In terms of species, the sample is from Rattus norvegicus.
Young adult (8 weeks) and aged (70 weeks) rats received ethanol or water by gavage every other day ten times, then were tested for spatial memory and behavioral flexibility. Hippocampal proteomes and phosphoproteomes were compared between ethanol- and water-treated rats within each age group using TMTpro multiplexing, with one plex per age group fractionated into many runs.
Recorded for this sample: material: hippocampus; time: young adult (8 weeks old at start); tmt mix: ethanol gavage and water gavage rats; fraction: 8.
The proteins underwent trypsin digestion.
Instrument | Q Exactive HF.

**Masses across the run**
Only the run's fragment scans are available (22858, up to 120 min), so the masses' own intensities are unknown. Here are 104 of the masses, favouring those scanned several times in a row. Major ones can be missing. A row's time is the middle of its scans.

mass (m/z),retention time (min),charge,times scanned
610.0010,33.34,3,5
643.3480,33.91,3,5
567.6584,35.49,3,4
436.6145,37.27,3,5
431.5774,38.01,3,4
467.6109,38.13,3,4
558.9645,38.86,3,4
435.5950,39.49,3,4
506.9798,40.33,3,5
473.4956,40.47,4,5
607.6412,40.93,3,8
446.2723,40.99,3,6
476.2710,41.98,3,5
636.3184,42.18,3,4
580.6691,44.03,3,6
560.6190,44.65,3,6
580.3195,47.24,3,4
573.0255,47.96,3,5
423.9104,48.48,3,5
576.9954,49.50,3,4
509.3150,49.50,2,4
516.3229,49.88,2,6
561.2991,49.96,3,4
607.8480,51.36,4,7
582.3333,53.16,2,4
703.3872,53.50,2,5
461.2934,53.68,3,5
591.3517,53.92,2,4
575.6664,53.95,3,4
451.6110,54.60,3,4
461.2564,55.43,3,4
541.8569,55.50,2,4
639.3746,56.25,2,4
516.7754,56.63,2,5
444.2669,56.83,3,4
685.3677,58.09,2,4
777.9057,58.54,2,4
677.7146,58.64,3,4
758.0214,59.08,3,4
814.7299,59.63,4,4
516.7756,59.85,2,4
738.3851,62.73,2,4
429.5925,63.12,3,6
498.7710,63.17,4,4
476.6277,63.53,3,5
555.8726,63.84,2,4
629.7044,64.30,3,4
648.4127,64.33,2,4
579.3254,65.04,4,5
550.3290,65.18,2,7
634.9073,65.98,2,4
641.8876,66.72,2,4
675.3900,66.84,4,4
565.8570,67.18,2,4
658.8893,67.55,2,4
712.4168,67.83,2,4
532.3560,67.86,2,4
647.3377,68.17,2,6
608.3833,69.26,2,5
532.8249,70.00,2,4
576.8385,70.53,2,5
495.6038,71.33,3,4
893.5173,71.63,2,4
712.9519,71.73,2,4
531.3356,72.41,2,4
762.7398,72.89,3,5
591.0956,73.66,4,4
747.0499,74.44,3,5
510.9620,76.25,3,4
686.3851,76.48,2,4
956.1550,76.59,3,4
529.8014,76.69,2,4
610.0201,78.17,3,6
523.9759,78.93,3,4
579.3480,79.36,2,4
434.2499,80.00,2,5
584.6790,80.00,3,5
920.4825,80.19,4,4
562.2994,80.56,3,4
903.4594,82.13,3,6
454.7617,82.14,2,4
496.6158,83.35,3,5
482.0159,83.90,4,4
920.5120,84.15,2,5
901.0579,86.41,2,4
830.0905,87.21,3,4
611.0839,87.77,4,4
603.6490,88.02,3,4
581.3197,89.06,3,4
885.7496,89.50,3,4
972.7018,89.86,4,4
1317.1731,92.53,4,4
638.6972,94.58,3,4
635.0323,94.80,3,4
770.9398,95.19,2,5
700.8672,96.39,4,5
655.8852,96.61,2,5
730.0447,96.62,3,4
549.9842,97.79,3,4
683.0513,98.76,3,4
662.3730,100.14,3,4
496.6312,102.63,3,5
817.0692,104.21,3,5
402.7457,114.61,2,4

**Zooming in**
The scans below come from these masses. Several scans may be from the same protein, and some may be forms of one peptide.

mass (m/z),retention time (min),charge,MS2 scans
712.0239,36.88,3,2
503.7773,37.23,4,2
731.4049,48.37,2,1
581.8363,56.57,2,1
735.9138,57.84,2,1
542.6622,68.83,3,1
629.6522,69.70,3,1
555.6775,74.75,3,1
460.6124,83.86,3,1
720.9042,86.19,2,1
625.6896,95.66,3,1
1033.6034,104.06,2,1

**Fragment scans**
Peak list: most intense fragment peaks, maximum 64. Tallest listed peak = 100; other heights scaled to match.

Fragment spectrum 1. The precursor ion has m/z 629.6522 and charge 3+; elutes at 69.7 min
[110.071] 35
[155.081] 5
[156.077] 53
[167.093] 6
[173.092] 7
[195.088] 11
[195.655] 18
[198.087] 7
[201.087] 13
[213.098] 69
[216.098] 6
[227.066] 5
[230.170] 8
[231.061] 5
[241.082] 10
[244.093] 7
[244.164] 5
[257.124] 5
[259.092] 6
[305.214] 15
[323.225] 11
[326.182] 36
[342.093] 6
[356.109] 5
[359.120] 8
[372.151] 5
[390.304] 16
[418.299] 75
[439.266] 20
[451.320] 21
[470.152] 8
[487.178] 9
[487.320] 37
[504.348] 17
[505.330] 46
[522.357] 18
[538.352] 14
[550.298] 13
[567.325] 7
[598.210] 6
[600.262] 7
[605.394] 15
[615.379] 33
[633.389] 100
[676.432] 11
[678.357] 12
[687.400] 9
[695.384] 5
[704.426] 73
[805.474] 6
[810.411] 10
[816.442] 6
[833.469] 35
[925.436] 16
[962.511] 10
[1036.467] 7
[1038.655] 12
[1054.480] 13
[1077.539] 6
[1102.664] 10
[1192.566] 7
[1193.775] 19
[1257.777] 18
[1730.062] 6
Candidate peptides:
- (+304.21)-ISQAEEDDQQLLGH | 99%
Explained peaks:
m/z 633.389: b3+
m/z 418.299: b1+
m/z 704.426: b4+
m/z 213.098: y2+
m/z 156.077: y1+
m/z 505.330: b2+
m/z 487.320: b2-H2O+
m/z 326.182: y3+
m/z 110.071: imm. H
m/z 833.469: b5+
m/z 615.379: b3-H2O+
m/z 439.266: y4+
m/z 925.436: y8+
m/z 390.304: a1+
m/z 605.394: a3+
m/z 305.214: cleaved tag
m/z 1054.480: y9+
m/z 550.298: y5-NH3+
m/z 201.087: AE internal
m/z 678.357: y6-NH3+
m/z 195.088: y2-H2O+
m/z 676.432: a4+
m/z 810.411: y7+
m/z 962.511: b6+
m/z 241.082: EE-H2O internal
m/z 487.178: DDQQ internal
m/z 687.400: b4-NH3+
m/z 359.120: DDQ internal
m/z 1036.467: y9-H2O+
m/z 244.093: DQ internal
m/z 198.087: SQ-H2O internal
m/z 1192.566: b8+
m/z 173.092: AE-CO internal
m/z 567.325: y5+
m/z 816.442: b5-NH3+
m/z 1077.539: b7+
m/z 805.474: a5+
m/z 216.098: SQ internal
m/z 259.092: EE internal
m/z 372.151: DQQ internal
m/z 257.124: QQ internal
m/z 231.061: DD internal
m/z 695.384: y6+

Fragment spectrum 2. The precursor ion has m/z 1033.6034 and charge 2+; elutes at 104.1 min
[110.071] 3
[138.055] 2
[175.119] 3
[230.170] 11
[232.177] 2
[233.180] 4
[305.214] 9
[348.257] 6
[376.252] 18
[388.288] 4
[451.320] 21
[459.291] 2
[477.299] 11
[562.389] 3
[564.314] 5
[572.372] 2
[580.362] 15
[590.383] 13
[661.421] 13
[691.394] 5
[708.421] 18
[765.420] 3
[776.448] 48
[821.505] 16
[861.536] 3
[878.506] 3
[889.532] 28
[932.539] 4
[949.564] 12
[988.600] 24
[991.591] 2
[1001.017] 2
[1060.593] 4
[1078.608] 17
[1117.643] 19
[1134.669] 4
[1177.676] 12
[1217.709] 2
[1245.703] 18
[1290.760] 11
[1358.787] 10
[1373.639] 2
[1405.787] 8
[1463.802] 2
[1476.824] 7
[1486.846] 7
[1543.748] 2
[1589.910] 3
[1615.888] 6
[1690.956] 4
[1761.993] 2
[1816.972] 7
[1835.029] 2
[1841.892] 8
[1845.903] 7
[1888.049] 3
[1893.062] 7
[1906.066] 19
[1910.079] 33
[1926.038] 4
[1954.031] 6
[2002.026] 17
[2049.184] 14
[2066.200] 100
Candidate peptides:
- (+304.21)-ATLADIVEQLQEK(+304.21) | 99%
Explained peaks:
m/z 2066.200: prec+
m/z 776.448: b5+
m/z 889.532: b6+
m/z 988.600: b7+
m/z 451.320: y1+
m/z 1117.643: b8+
m/z 376.252: b1+
m/z 1245.703: b9+
m/z 708.421: y3+
m/z 1078.608: y6+
m/z 821.505: y4+
m/z 580.362: y2+
m/z 590.383: b3+
m/z 661.421: b4+
m/z 1177.676: y7+
m/z 949.564: y5+
m/z 1290.760: y8+
m/z 477.299: b2+
m/z 1358.787: b10+
m/z 305.214: cleaved tag
m/z 1405.787: y9+
m/z 1476.824: y10+
m/z 1486.846: b11+
m/z 1615.888: b12+
m/z 348.257: a1+
m/z 691.394: y3-NH3+
m/z 1690.956: y12+
m/z 932.539: y5-NH3+
m/z 1060.593: y6-H2O+
m/z 562.389: a3+
m/z 1589.910: y11+
m/z 861.536: a6+
m/z 1217.709: a9+
m/z 572.372: b3-H2O+
m/z 459.291: b2-H2O+

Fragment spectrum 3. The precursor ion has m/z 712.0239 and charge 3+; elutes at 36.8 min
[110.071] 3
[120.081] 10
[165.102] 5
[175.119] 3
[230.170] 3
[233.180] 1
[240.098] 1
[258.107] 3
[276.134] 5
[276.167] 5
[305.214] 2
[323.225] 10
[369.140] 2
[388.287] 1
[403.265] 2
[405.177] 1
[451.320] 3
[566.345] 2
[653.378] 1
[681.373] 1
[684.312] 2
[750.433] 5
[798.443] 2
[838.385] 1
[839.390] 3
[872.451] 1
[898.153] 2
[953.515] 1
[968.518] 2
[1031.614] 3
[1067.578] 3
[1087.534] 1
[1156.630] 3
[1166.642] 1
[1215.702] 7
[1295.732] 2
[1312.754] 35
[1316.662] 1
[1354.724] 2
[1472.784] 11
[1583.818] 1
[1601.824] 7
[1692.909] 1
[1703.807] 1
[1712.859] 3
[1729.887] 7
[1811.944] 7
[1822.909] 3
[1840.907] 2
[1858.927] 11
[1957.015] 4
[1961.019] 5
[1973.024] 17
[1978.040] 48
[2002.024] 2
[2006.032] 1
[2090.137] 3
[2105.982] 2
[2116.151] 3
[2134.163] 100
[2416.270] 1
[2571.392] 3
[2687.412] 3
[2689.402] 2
Candidate peptides:
- FQEQEC(+57.02)PPSPEPTRK(+304.21) | 99%
Explained peaks:
m/z 1312.754: y9+
m/z 1858.927: y13+
m/z 1472.784: y10+
m/z 120.081: imm. F
m/z 1601.824: y11+
m/z 1215.702: y8+
m/z 1729.887: y12+
m/z 276.134: b2+
m/z 451.320: y1+
m/z 1712.859: y12-NH3+
m/z 1031.614: y6+
m/z 1840.907: y13-H2O+
m/z 1295.732: y9-NH3+
m/z 305.214: cleaved tag
m/z 403.265: y4++
m/z 1583.818: y11-H2O+
m/z 405.177: b3+

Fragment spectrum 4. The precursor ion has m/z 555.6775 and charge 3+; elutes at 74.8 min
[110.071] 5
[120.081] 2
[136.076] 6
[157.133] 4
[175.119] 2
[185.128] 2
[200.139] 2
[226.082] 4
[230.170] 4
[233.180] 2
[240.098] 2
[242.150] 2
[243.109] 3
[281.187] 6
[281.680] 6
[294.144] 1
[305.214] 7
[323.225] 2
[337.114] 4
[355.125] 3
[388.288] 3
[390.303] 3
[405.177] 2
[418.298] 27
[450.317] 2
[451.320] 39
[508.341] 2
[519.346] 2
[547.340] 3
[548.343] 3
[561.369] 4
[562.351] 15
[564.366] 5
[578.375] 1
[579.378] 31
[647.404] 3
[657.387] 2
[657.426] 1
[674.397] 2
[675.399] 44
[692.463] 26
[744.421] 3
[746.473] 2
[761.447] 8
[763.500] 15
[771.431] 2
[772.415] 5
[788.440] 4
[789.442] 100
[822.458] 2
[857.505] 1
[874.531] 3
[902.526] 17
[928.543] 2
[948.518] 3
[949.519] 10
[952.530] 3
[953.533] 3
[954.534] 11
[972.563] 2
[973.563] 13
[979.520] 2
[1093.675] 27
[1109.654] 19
Candidate peptides:
- (+304.21)-LEQNLALQK(+304.21) | 99%
Explained peaks:
m/z 789.442: b4+
m/z 675.399: b3+
m/z 451.320: y1+
m/z 579.378: y2+
m/z 418.298: b1+
m/z 692.463: y3+
m/z 902.526: b5+
m/z 562.351: y2-NH3+
m/z 763.500: y4+
m/z 973.563: b6+
m/z 761.447: a4+
m/z 305.214: cleaved tag
m/z 281.680: y2-NH3++
m/z 772.415: b4-NH3+
m/z 157.133: LA-CO internal
m/z 561.369: y2-H2O+
m/z 874.531: a5+
m/z 243.109: QN internal
m/z 390.303: a1+
m/z 647.404: a3+
m/z 547.340: b2+
m/z 185.128: LA internal
m/z 242.150: LQ internal
m/z 771.431: b4-H2O+
m/z 519.346: a2+
m/z 657.387: b3-H2O+
m/z 746.473: y4-NH3+

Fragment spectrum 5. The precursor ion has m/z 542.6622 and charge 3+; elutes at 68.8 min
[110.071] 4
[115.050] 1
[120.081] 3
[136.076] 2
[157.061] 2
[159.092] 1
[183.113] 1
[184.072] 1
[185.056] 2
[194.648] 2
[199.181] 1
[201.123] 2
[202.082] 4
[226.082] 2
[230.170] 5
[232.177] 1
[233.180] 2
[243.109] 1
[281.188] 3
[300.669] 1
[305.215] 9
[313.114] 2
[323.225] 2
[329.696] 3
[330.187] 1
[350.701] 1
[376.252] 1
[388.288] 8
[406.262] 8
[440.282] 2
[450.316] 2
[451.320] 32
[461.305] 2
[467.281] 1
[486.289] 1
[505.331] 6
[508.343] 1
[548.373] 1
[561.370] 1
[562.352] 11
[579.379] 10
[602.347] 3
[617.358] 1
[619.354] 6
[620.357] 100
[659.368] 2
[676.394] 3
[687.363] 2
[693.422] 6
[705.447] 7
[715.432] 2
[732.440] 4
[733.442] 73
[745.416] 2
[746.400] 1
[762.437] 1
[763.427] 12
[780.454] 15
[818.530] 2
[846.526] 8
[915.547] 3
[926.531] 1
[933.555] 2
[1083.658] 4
Candidate peptides:
- (+304.21)-TVDLISNQK(+304.21) | 99%
Explained peaks:
m/z 620.357: b3+
m/z 733.442: b4+
m/z 451.320: y1+
m/z 780.454: y4+
m/z 763.427: y4-NH3+
m/z 562.352: y2-NH3+
m/z 579.379: y2+
m/z 305.215: cleaved tag
m/z 846.526: b5+
m/z 406.262: b1+
m/z 705.447: a4+
m/z 505.331: b2+
m/z 693.422: y3+
m/z 202.082: SN internal
m/z 676.394: y3-NH3+
m/z 602.347: b3-H2O+
m/z 915.547: b6-H2O+
m/z 933.555: b6+
m/z 715.432: b4-H2O+
m/z 201.123: IS internal
m/z 818.530: a5+
m/z 184.072: SN-H2O internal
m/z 561.370: y2-H2O+
m/z 243.109: NQ internal
m/z 183.113: IS-H2O internal
m/z 762.437: y4-H2O+

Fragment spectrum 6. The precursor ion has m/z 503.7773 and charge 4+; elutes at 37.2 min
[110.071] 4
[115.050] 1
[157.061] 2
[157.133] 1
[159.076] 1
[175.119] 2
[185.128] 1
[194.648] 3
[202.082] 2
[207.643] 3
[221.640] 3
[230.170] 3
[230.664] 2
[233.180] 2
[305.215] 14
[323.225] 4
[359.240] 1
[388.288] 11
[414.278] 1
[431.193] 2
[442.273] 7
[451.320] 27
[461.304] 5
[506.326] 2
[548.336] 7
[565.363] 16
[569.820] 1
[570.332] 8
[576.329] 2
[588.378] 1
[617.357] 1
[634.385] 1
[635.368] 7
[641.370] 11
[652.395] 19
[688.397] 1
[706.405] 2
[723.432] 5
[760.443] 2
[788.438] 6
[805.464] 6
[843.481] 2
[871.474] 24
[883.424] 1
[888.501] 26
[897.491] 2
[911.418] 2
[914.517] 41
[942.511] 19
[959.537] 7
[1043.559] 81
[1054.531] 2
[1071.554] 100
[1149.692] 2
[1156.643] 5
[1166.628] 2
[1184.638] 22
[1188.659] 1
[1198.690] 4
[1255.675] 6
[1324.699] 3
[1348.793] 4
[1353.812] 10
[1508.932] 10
Candidate peptides:
- (+304.21)-HQAFM(+15.99)AELAQNK(+304.21) | 99%
Explained peaks:
m/z 1071.554: b7-CH4SO+
m/z 451.320: y1+
m/z 871.474: b5-CH4SO+
m/z 1184.638: b8-CH4SO+
m/z 942.511: b6-CH4SO+
m/z 565.363: y2+
m/z 305.215: cleaved tag
m/z 641.370: b3+
m/z 570.332: b2+
m/z 548.336: y2-NH3+
m/z 442.273: b1+
m/z 788.438: b4+
m/z 1255.675: b9-CH4SO+
m/z 110.071: imm. H
m/z 221.640: b1++
m/z 760.443: a4+
m/z 414.278: a1+

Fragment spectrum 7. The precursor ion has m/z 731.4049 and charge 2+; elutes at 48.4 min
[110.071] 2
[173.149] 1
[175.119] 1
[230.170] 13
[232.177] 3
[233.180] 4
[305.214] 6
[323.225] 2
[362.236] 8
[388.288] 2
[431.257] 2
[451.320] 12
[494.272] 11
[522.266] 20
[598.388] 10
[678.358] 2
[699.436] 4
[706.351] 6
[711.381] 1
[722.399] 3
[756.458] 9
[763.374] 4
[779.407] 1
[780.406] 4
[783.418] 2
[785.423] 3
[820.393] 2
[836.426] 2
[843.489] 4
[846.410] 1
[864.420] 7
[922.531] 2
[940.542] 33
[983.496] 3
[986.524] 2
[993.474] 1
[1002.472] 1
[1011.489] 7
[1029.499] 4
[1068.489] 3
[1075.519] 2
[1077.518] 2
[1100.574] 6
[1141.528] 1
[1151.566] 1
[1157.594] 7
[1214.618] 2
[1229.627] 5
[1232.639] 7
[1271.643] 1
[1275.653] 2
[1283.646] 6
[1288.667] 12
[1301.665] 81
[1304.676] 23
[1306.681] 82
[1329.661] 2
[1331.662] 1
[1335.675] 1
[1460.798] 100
Candidate peptides:
- (+304.21)-GC(+57.02)PSGTFK(+304.21) | 99%
Explained peaks:
m/z 940.542: y6+
m/z 522.266: b2+
m/z 451.320: y1+
m/z 494.272: a2+
m/z 598.388: y2+
m/z 756.458: y4+
m/z 362.236: b1+
m/z 1011.489: b7+
m/z 864.420: b6+
m/z 706.351: b4+
m/z 305.214: cleaved tag
m/z 1100.574: y7+
m/z 763.374: b5+
m/z 699.436: y3+
m/z 843.489: y5+
m/z 722.399: prec-H2O++
m/z 983.496: a7+
m/z 836.426: a6+
m/z 678.358: a4+
m/z 922.531: y6-H2O+
m/z 846.410: b6-H2O+
m/z 993.474: b7-H2O+

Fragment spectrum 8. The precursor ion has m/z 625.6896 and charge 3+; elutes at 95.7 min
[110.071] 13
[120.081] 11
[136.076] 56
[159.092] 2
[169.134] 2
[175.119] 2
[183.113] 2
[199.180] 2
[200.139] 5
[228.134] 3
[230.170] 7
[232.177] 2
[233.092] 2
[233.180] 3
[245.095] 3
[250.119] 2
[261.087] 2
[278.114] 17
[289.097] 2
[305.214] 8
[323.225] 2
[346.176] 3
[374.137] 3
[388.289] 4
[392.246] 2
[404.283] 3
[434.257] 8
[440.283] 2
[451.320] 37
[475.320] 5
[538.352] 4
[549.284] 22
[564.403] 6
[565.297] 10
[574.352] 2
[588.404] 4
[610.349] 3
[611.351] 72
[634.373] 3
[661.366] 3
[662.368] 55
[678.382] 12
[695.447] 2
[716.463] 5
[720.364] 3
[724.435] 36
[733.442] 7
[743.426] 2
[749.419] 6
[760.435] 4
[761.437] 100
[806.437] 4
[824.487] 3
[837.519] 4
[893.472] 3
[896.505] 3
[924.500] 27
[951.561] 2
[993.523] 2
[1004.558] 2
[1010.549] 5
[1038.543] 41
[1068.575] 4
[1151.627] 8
Candidate peptides:
- (+304.21)-EDLVYNIIC(+57.02)K(+304.21) | 99%
Explained peaks:
m/z 761.437: b4+
m/z 611.351: y2+
m/z 136.076: imm. Y
m/z 662.368: b3+
m/z 1038.543: b6+
m/z 451.320: y1+
m/z 724.435: y3+
m/z 924.500: b5+
m/z 549.284: b2+
m/z 278.114: YN internal
m/z 434.257: b1+
m/z 305.214: cleaved tag
m/z 1151.627: b7+
m/z 733.442: a4+
m/z 1010.549: a6+
m/z 200.139: NI-CO internal
m/z 837.519: y4+
m/z 634.373: a3+
m/z 896.505: a5+
m/z 228.134: NI internal
m/z 951.561: y5+
m/z 250.119: YN-CO internal
m/z 743.426: b4-H2O+

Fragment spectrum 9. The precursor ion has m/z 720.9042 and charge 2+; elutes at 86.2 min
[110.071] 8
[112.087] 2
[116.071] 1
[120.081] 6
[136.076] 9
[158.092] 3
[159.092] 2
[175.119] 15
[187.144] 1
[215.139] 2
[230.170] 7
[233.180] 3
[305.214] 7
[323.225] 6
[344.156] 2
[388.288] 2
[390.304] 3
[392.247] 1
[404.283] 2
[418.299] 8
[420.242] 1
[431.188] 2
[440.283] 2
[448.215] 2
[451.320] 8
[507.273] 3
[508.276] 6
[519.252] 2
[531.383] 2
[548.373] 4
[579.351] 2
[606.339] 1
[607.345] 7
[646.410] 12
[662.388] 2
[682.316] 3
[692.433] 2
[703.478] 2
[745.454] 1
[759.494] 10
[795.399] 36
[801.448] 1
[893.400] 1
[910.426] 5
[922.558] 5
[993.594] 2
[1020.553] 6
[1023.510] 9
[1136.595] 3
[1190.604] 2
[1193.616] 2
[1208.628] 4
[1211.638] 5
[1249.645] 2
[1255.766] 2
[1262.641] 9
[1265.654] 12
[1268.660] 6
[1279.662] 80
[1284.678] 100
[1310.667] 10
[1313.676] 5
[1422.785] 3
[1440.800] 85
Candidate peptides:
- (+304.21)-LLDLYASGER | 99%
Explained peaks:
m/z 1440.800: prec+
m/z 795.399: y7+
m/z 175.119: y1+
m/z 646.410: b3+
m/z 759.494: b4+
m/z 136.076: imm. Y
m/z 1023.510: y9+
m/z 418.299: b1+
m/z 305.214: cleaved tag
m/z 910.426: y8+
m/z 922.558: b5+
m/z 390.304: a1+
m/z 682.316: y6+
m/z 158.092: y1-NH3+
m/z 993.594: b6+
m/z 431.188: y4-NH3+
m/z 531.383: b2+
m/z 344.156: y3-NH3+
m/z 448.215: y4+
m/z 519.252: y5+
m/z 112.087: imm. R-NH3
m/z 893.400: y8-NH3+

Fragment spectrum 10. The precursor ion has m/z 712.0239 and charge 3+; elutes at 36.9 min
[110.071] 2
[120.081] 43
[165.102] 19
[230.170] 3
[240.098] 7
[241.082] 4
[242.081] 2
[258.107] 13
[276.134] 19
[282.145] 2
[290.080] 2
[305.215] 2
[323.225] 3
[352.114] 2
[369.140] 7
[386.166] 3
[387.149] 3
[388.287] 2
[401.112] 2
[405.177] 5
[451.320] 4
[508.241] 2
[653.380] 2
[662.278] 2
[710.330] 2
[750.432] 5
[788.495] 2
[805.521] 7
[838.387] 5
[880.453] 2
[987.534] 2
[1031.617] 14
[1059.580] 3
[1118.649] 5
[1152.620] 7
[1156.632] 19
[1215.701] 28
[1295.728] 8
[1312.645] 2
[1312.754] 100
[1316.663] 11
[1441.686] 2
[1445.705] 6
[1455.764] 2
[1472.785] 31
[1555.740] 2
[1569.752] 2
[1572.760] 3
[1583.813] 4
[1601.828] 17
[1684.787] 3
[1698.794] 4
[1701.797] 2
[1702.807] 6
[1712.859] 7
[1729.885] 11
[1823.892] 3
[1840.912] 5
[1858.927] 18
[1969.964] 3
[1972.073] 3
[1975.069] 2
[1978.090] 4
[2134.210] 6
Same precursor as scan 3 and at about the same time. The peaks in common include scan 3's y1+, y6+, y8+, y9+, y10+, y11+, y12+ and y13+.
Candidate peptides:
- FQEQEC(+57.02)PPSPEPTRK(+304.21) | 99%
Explained peaks:
m/z 1312.754: y9+
m/z 120.081: imm. F
m/z 1472.785: y10+
m/z 1215.701: y8+
m/z 276.134: b2+
m/z 1858.927: y13+
m/z 1601.828: y11+
m/z 1031.617: y6+
m/z 258.107: QE internal
m/z 1729.885: y12+
m/z 1295.728: y9-NH3+
m/z 1712.859: y12-NH3+
m/z 805.521: y4+
m/z 240.098: QE-H2O internal
m/z 369.140: EQE-H2O internal
m/z 405.177: b3+
m/z 1118.649: y7+
m/z 1840.912: y13-H2O+
m/z 451.320: y1+
m/z 1583.813: y11-H2O+
m/z 387.149: EQE internal
m/z 1969.964: y14-NH3+
m/z 386.166: QEQ internal
m/z 305.215: cleaved tag
m/z 290.080: EC(+57.02) internal
m/z 1455.764: y10-NH3+
m/z 788.495: y4-NH3+
m/z 282.145: PPS internal
m/z 508.241: PPSPE internal
m/z 662.278: b5+

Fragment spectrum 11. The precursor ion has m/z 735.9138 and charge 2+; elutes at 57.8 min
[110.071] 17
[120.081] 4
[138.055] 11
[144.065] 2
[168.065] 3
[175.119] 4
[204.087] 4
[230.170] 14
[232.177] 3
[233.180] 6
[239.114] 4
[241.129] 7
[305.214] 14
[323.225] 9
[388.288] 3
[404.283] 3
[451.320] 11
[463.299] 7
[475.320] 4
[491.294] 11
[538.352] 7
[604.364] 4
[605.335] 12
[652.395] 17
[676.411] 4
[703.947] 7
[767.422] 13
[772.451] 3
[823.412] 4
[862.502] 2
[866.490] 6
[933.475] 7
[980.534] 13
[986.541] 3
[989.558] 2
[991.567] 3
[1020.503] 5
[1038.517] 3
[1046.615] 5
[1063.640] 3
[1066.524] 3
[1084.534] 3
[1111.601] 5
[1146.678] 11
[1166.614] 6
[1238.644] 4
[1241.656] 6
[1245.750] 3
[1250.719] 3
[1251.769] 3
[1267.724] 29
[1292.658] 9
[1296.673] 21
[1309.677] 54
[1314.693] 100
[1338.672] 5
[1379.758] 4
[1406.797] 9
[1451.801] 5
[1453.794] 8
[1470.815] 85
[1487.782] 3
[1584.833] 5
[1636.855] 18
Candidate peptides:
- (+304.21)-WNVDNSK(+304.21) | 99%
Explained peaks:
m/z 1470.815: prec+
m/z 652.395: y3+
m/z 305.214: cleaved tag
m/z 980.534: y6+
m/z 767.422: y4+
m/z 605.335: b2+
m/z 451.320: y1+
m/z 491.294: b1+
m/z 933.475: b5+
m/z 463.299: a1+
m/z 538.352: y2+
m/z 866.490: y5+
m/z 1020.503: b6+
m/z 676.411: a3+

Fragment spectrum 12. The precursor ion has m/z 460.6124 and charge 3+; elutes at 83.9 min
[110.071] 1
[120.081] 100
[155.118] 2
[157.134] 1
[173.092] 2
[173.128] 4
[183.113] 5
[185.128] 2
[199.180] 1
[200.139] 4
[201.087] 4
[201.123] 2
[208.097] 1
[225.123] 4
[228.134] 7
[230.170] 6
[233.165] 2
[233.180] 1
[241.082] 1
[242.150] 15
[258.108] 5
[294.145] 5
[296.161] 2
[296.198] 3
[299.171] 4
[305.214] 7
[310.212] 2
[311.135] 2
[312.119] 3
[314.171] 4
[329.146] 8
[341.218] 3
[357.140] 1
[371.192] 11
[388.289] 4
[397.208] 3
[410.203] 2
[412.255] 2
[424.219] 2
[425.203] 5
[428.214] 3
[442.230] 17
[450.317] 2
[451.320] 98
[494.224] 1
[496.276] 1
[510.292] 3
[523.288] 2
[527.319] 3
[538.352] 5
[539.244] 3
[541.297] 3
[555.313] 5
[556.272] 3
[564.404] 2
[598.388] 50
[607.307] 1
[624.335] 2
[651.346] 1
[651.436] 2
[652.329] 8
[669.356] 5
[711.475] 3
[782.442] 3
Candidate peptides:
- LQEALNLFK(+304.21) | 99%
Explained peaks:
m/z 120.081: imm. F
m/z 451.320: y1+
m/z 598.388: y2+
m/z 442.230: b4+
m/z 242.150: b2+
m/z 371.192: b3+
m/z 652.329: b6-NH3+
m/z 329.146: QEA internal
m/z 305.214: cleaved tag
m/z 228.134: LN internal
m/z 669.356: b6+
m/z 258.108: QE internal
m/z 555.313: b5+
m/z 425.203: b4-NH3+
m/z 201.087: EA internal
m/z 225.123: b2-NH3+
m/z 200.139: LN-CO internal
m/z 314.171: EAL internal
m/z 299.171: ALN internal
m/z 428.214: EALN internal
m/z 711.475: y3+
m/z 527.319: a5+
m/z 782.442: b7+
m/z 341.218: LNL internal
m/z 424.219: b4-H2O+
m/z 311.135: QEA-H2O internal
m/z 412.255: ALNL internal
m/z 296.161: EAL-H2O internal
m/z 185.128: AL internal
m/z 173.092: EA-CO internal
m/z 651.346: b6-H2O+
m/z 157.134: AL-CO internal

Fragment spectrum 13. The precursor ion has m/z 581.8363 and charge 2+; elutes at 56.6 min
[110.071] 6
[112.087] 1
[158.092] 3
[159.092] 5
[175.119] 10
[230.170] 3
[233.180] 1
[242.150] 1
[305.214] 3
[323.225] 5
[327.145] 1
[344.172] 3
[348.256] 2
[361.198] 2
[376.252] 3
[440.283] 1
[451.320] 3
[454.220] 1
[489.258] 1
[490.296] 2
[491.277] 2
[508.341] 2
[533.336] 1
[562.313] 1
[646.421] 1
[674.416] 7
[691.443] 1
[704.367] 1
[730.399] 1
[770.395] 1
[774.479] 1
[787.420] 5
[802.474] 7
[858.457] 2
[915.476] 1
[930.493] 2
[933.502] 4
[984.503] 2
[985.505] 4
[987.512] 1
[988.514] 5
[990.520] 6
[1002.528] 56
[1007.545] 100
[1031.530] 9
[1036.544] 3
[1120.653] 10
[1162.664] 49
Candidate peptides:
- (+304.21)-AGGALQWR | 90%
Explained peaks:
m/z 1162.664: prec+
m/z 175.119: y1+
m/z 802.474: b6+
m/z 674.416: b5+
m/z 159.092: imm. W
m/z 787.420: y7+
m/z 344.172: y2-NH3+
m/z 305.214: cleaved tag
m/z 376.252: b1+
m/z 158.092: y1-NH3+
m/z 490.296: b3+
m/z 361.198: y2+
m/z 348.256: a1+
m/z 730.399: y6+
m/z 774.479: a6+
m/z 646.421: a5+
m/z 112.087: imm. R-NH3
m/z 770.395: y7-NH3+
m/z 489.258: y3+

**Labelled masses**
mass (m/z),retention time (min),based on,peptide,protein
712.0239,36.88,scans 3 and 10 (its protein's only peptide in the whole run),FQEQEC(+57.02)PPSPEPTRK(+304.21),Rras2 (rests on one peptide)
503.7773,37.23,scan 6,(+304.21)-HQAFM(+15.99)AELAQNK(+304.21),Sptbn4
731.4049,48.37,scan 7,(+304.21)-GC(+57.02)PSGTFK(+304.21),Ephb2
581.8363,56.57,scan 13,(+304.21)-AGGALQWR,Sptbn4
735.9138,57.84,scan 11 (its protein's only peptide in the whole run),(+304.21)-WNVDNSK(+304.21),Golga5 (rests on one peptide)
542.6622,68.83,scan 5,(+304.21)-TVDLISNQK(+304.21),Sptbn4
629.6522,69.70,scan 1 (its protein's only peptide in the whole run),(+304.21)-ISQAEEDDQQLLGH,Hint2 (rests on one peptide)
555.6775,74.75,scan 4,(+304.21)-LEQNLALQK(+304.21),Sptbn4
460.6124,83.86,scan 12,LQEALNLFK(+304.21),Gnas
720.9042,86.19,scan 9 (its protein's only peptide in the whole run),(+304.21)-LLDLYASGER,Mxra8 (rests on one peptide)
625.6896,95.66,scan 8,(+304.21)-EDLVYNIIC(+57.02)K(+304.21),Ephb2
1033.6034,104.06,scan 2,(+304.21)-ATLADIVEQLQEK(+304.21),Sptbn4

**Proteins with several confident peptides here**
- Scans 2, 4, 5, 6 and 13: 5 peptides of Spectrin, beta, non-erythrocytic 4 (Sptbn4, A0A0G2K677). These scans cover residues 377-385, 580-588, 1060-1067, 1390-1401 and 2365-2377 of its 2609 residues.
- Scans 7 and 8: 2 peptides of receptor protein-tyrosine kinase (Ephb2, F1MAJ0). These scans cover residues 383-390 and 466-475 of its 1100 residues.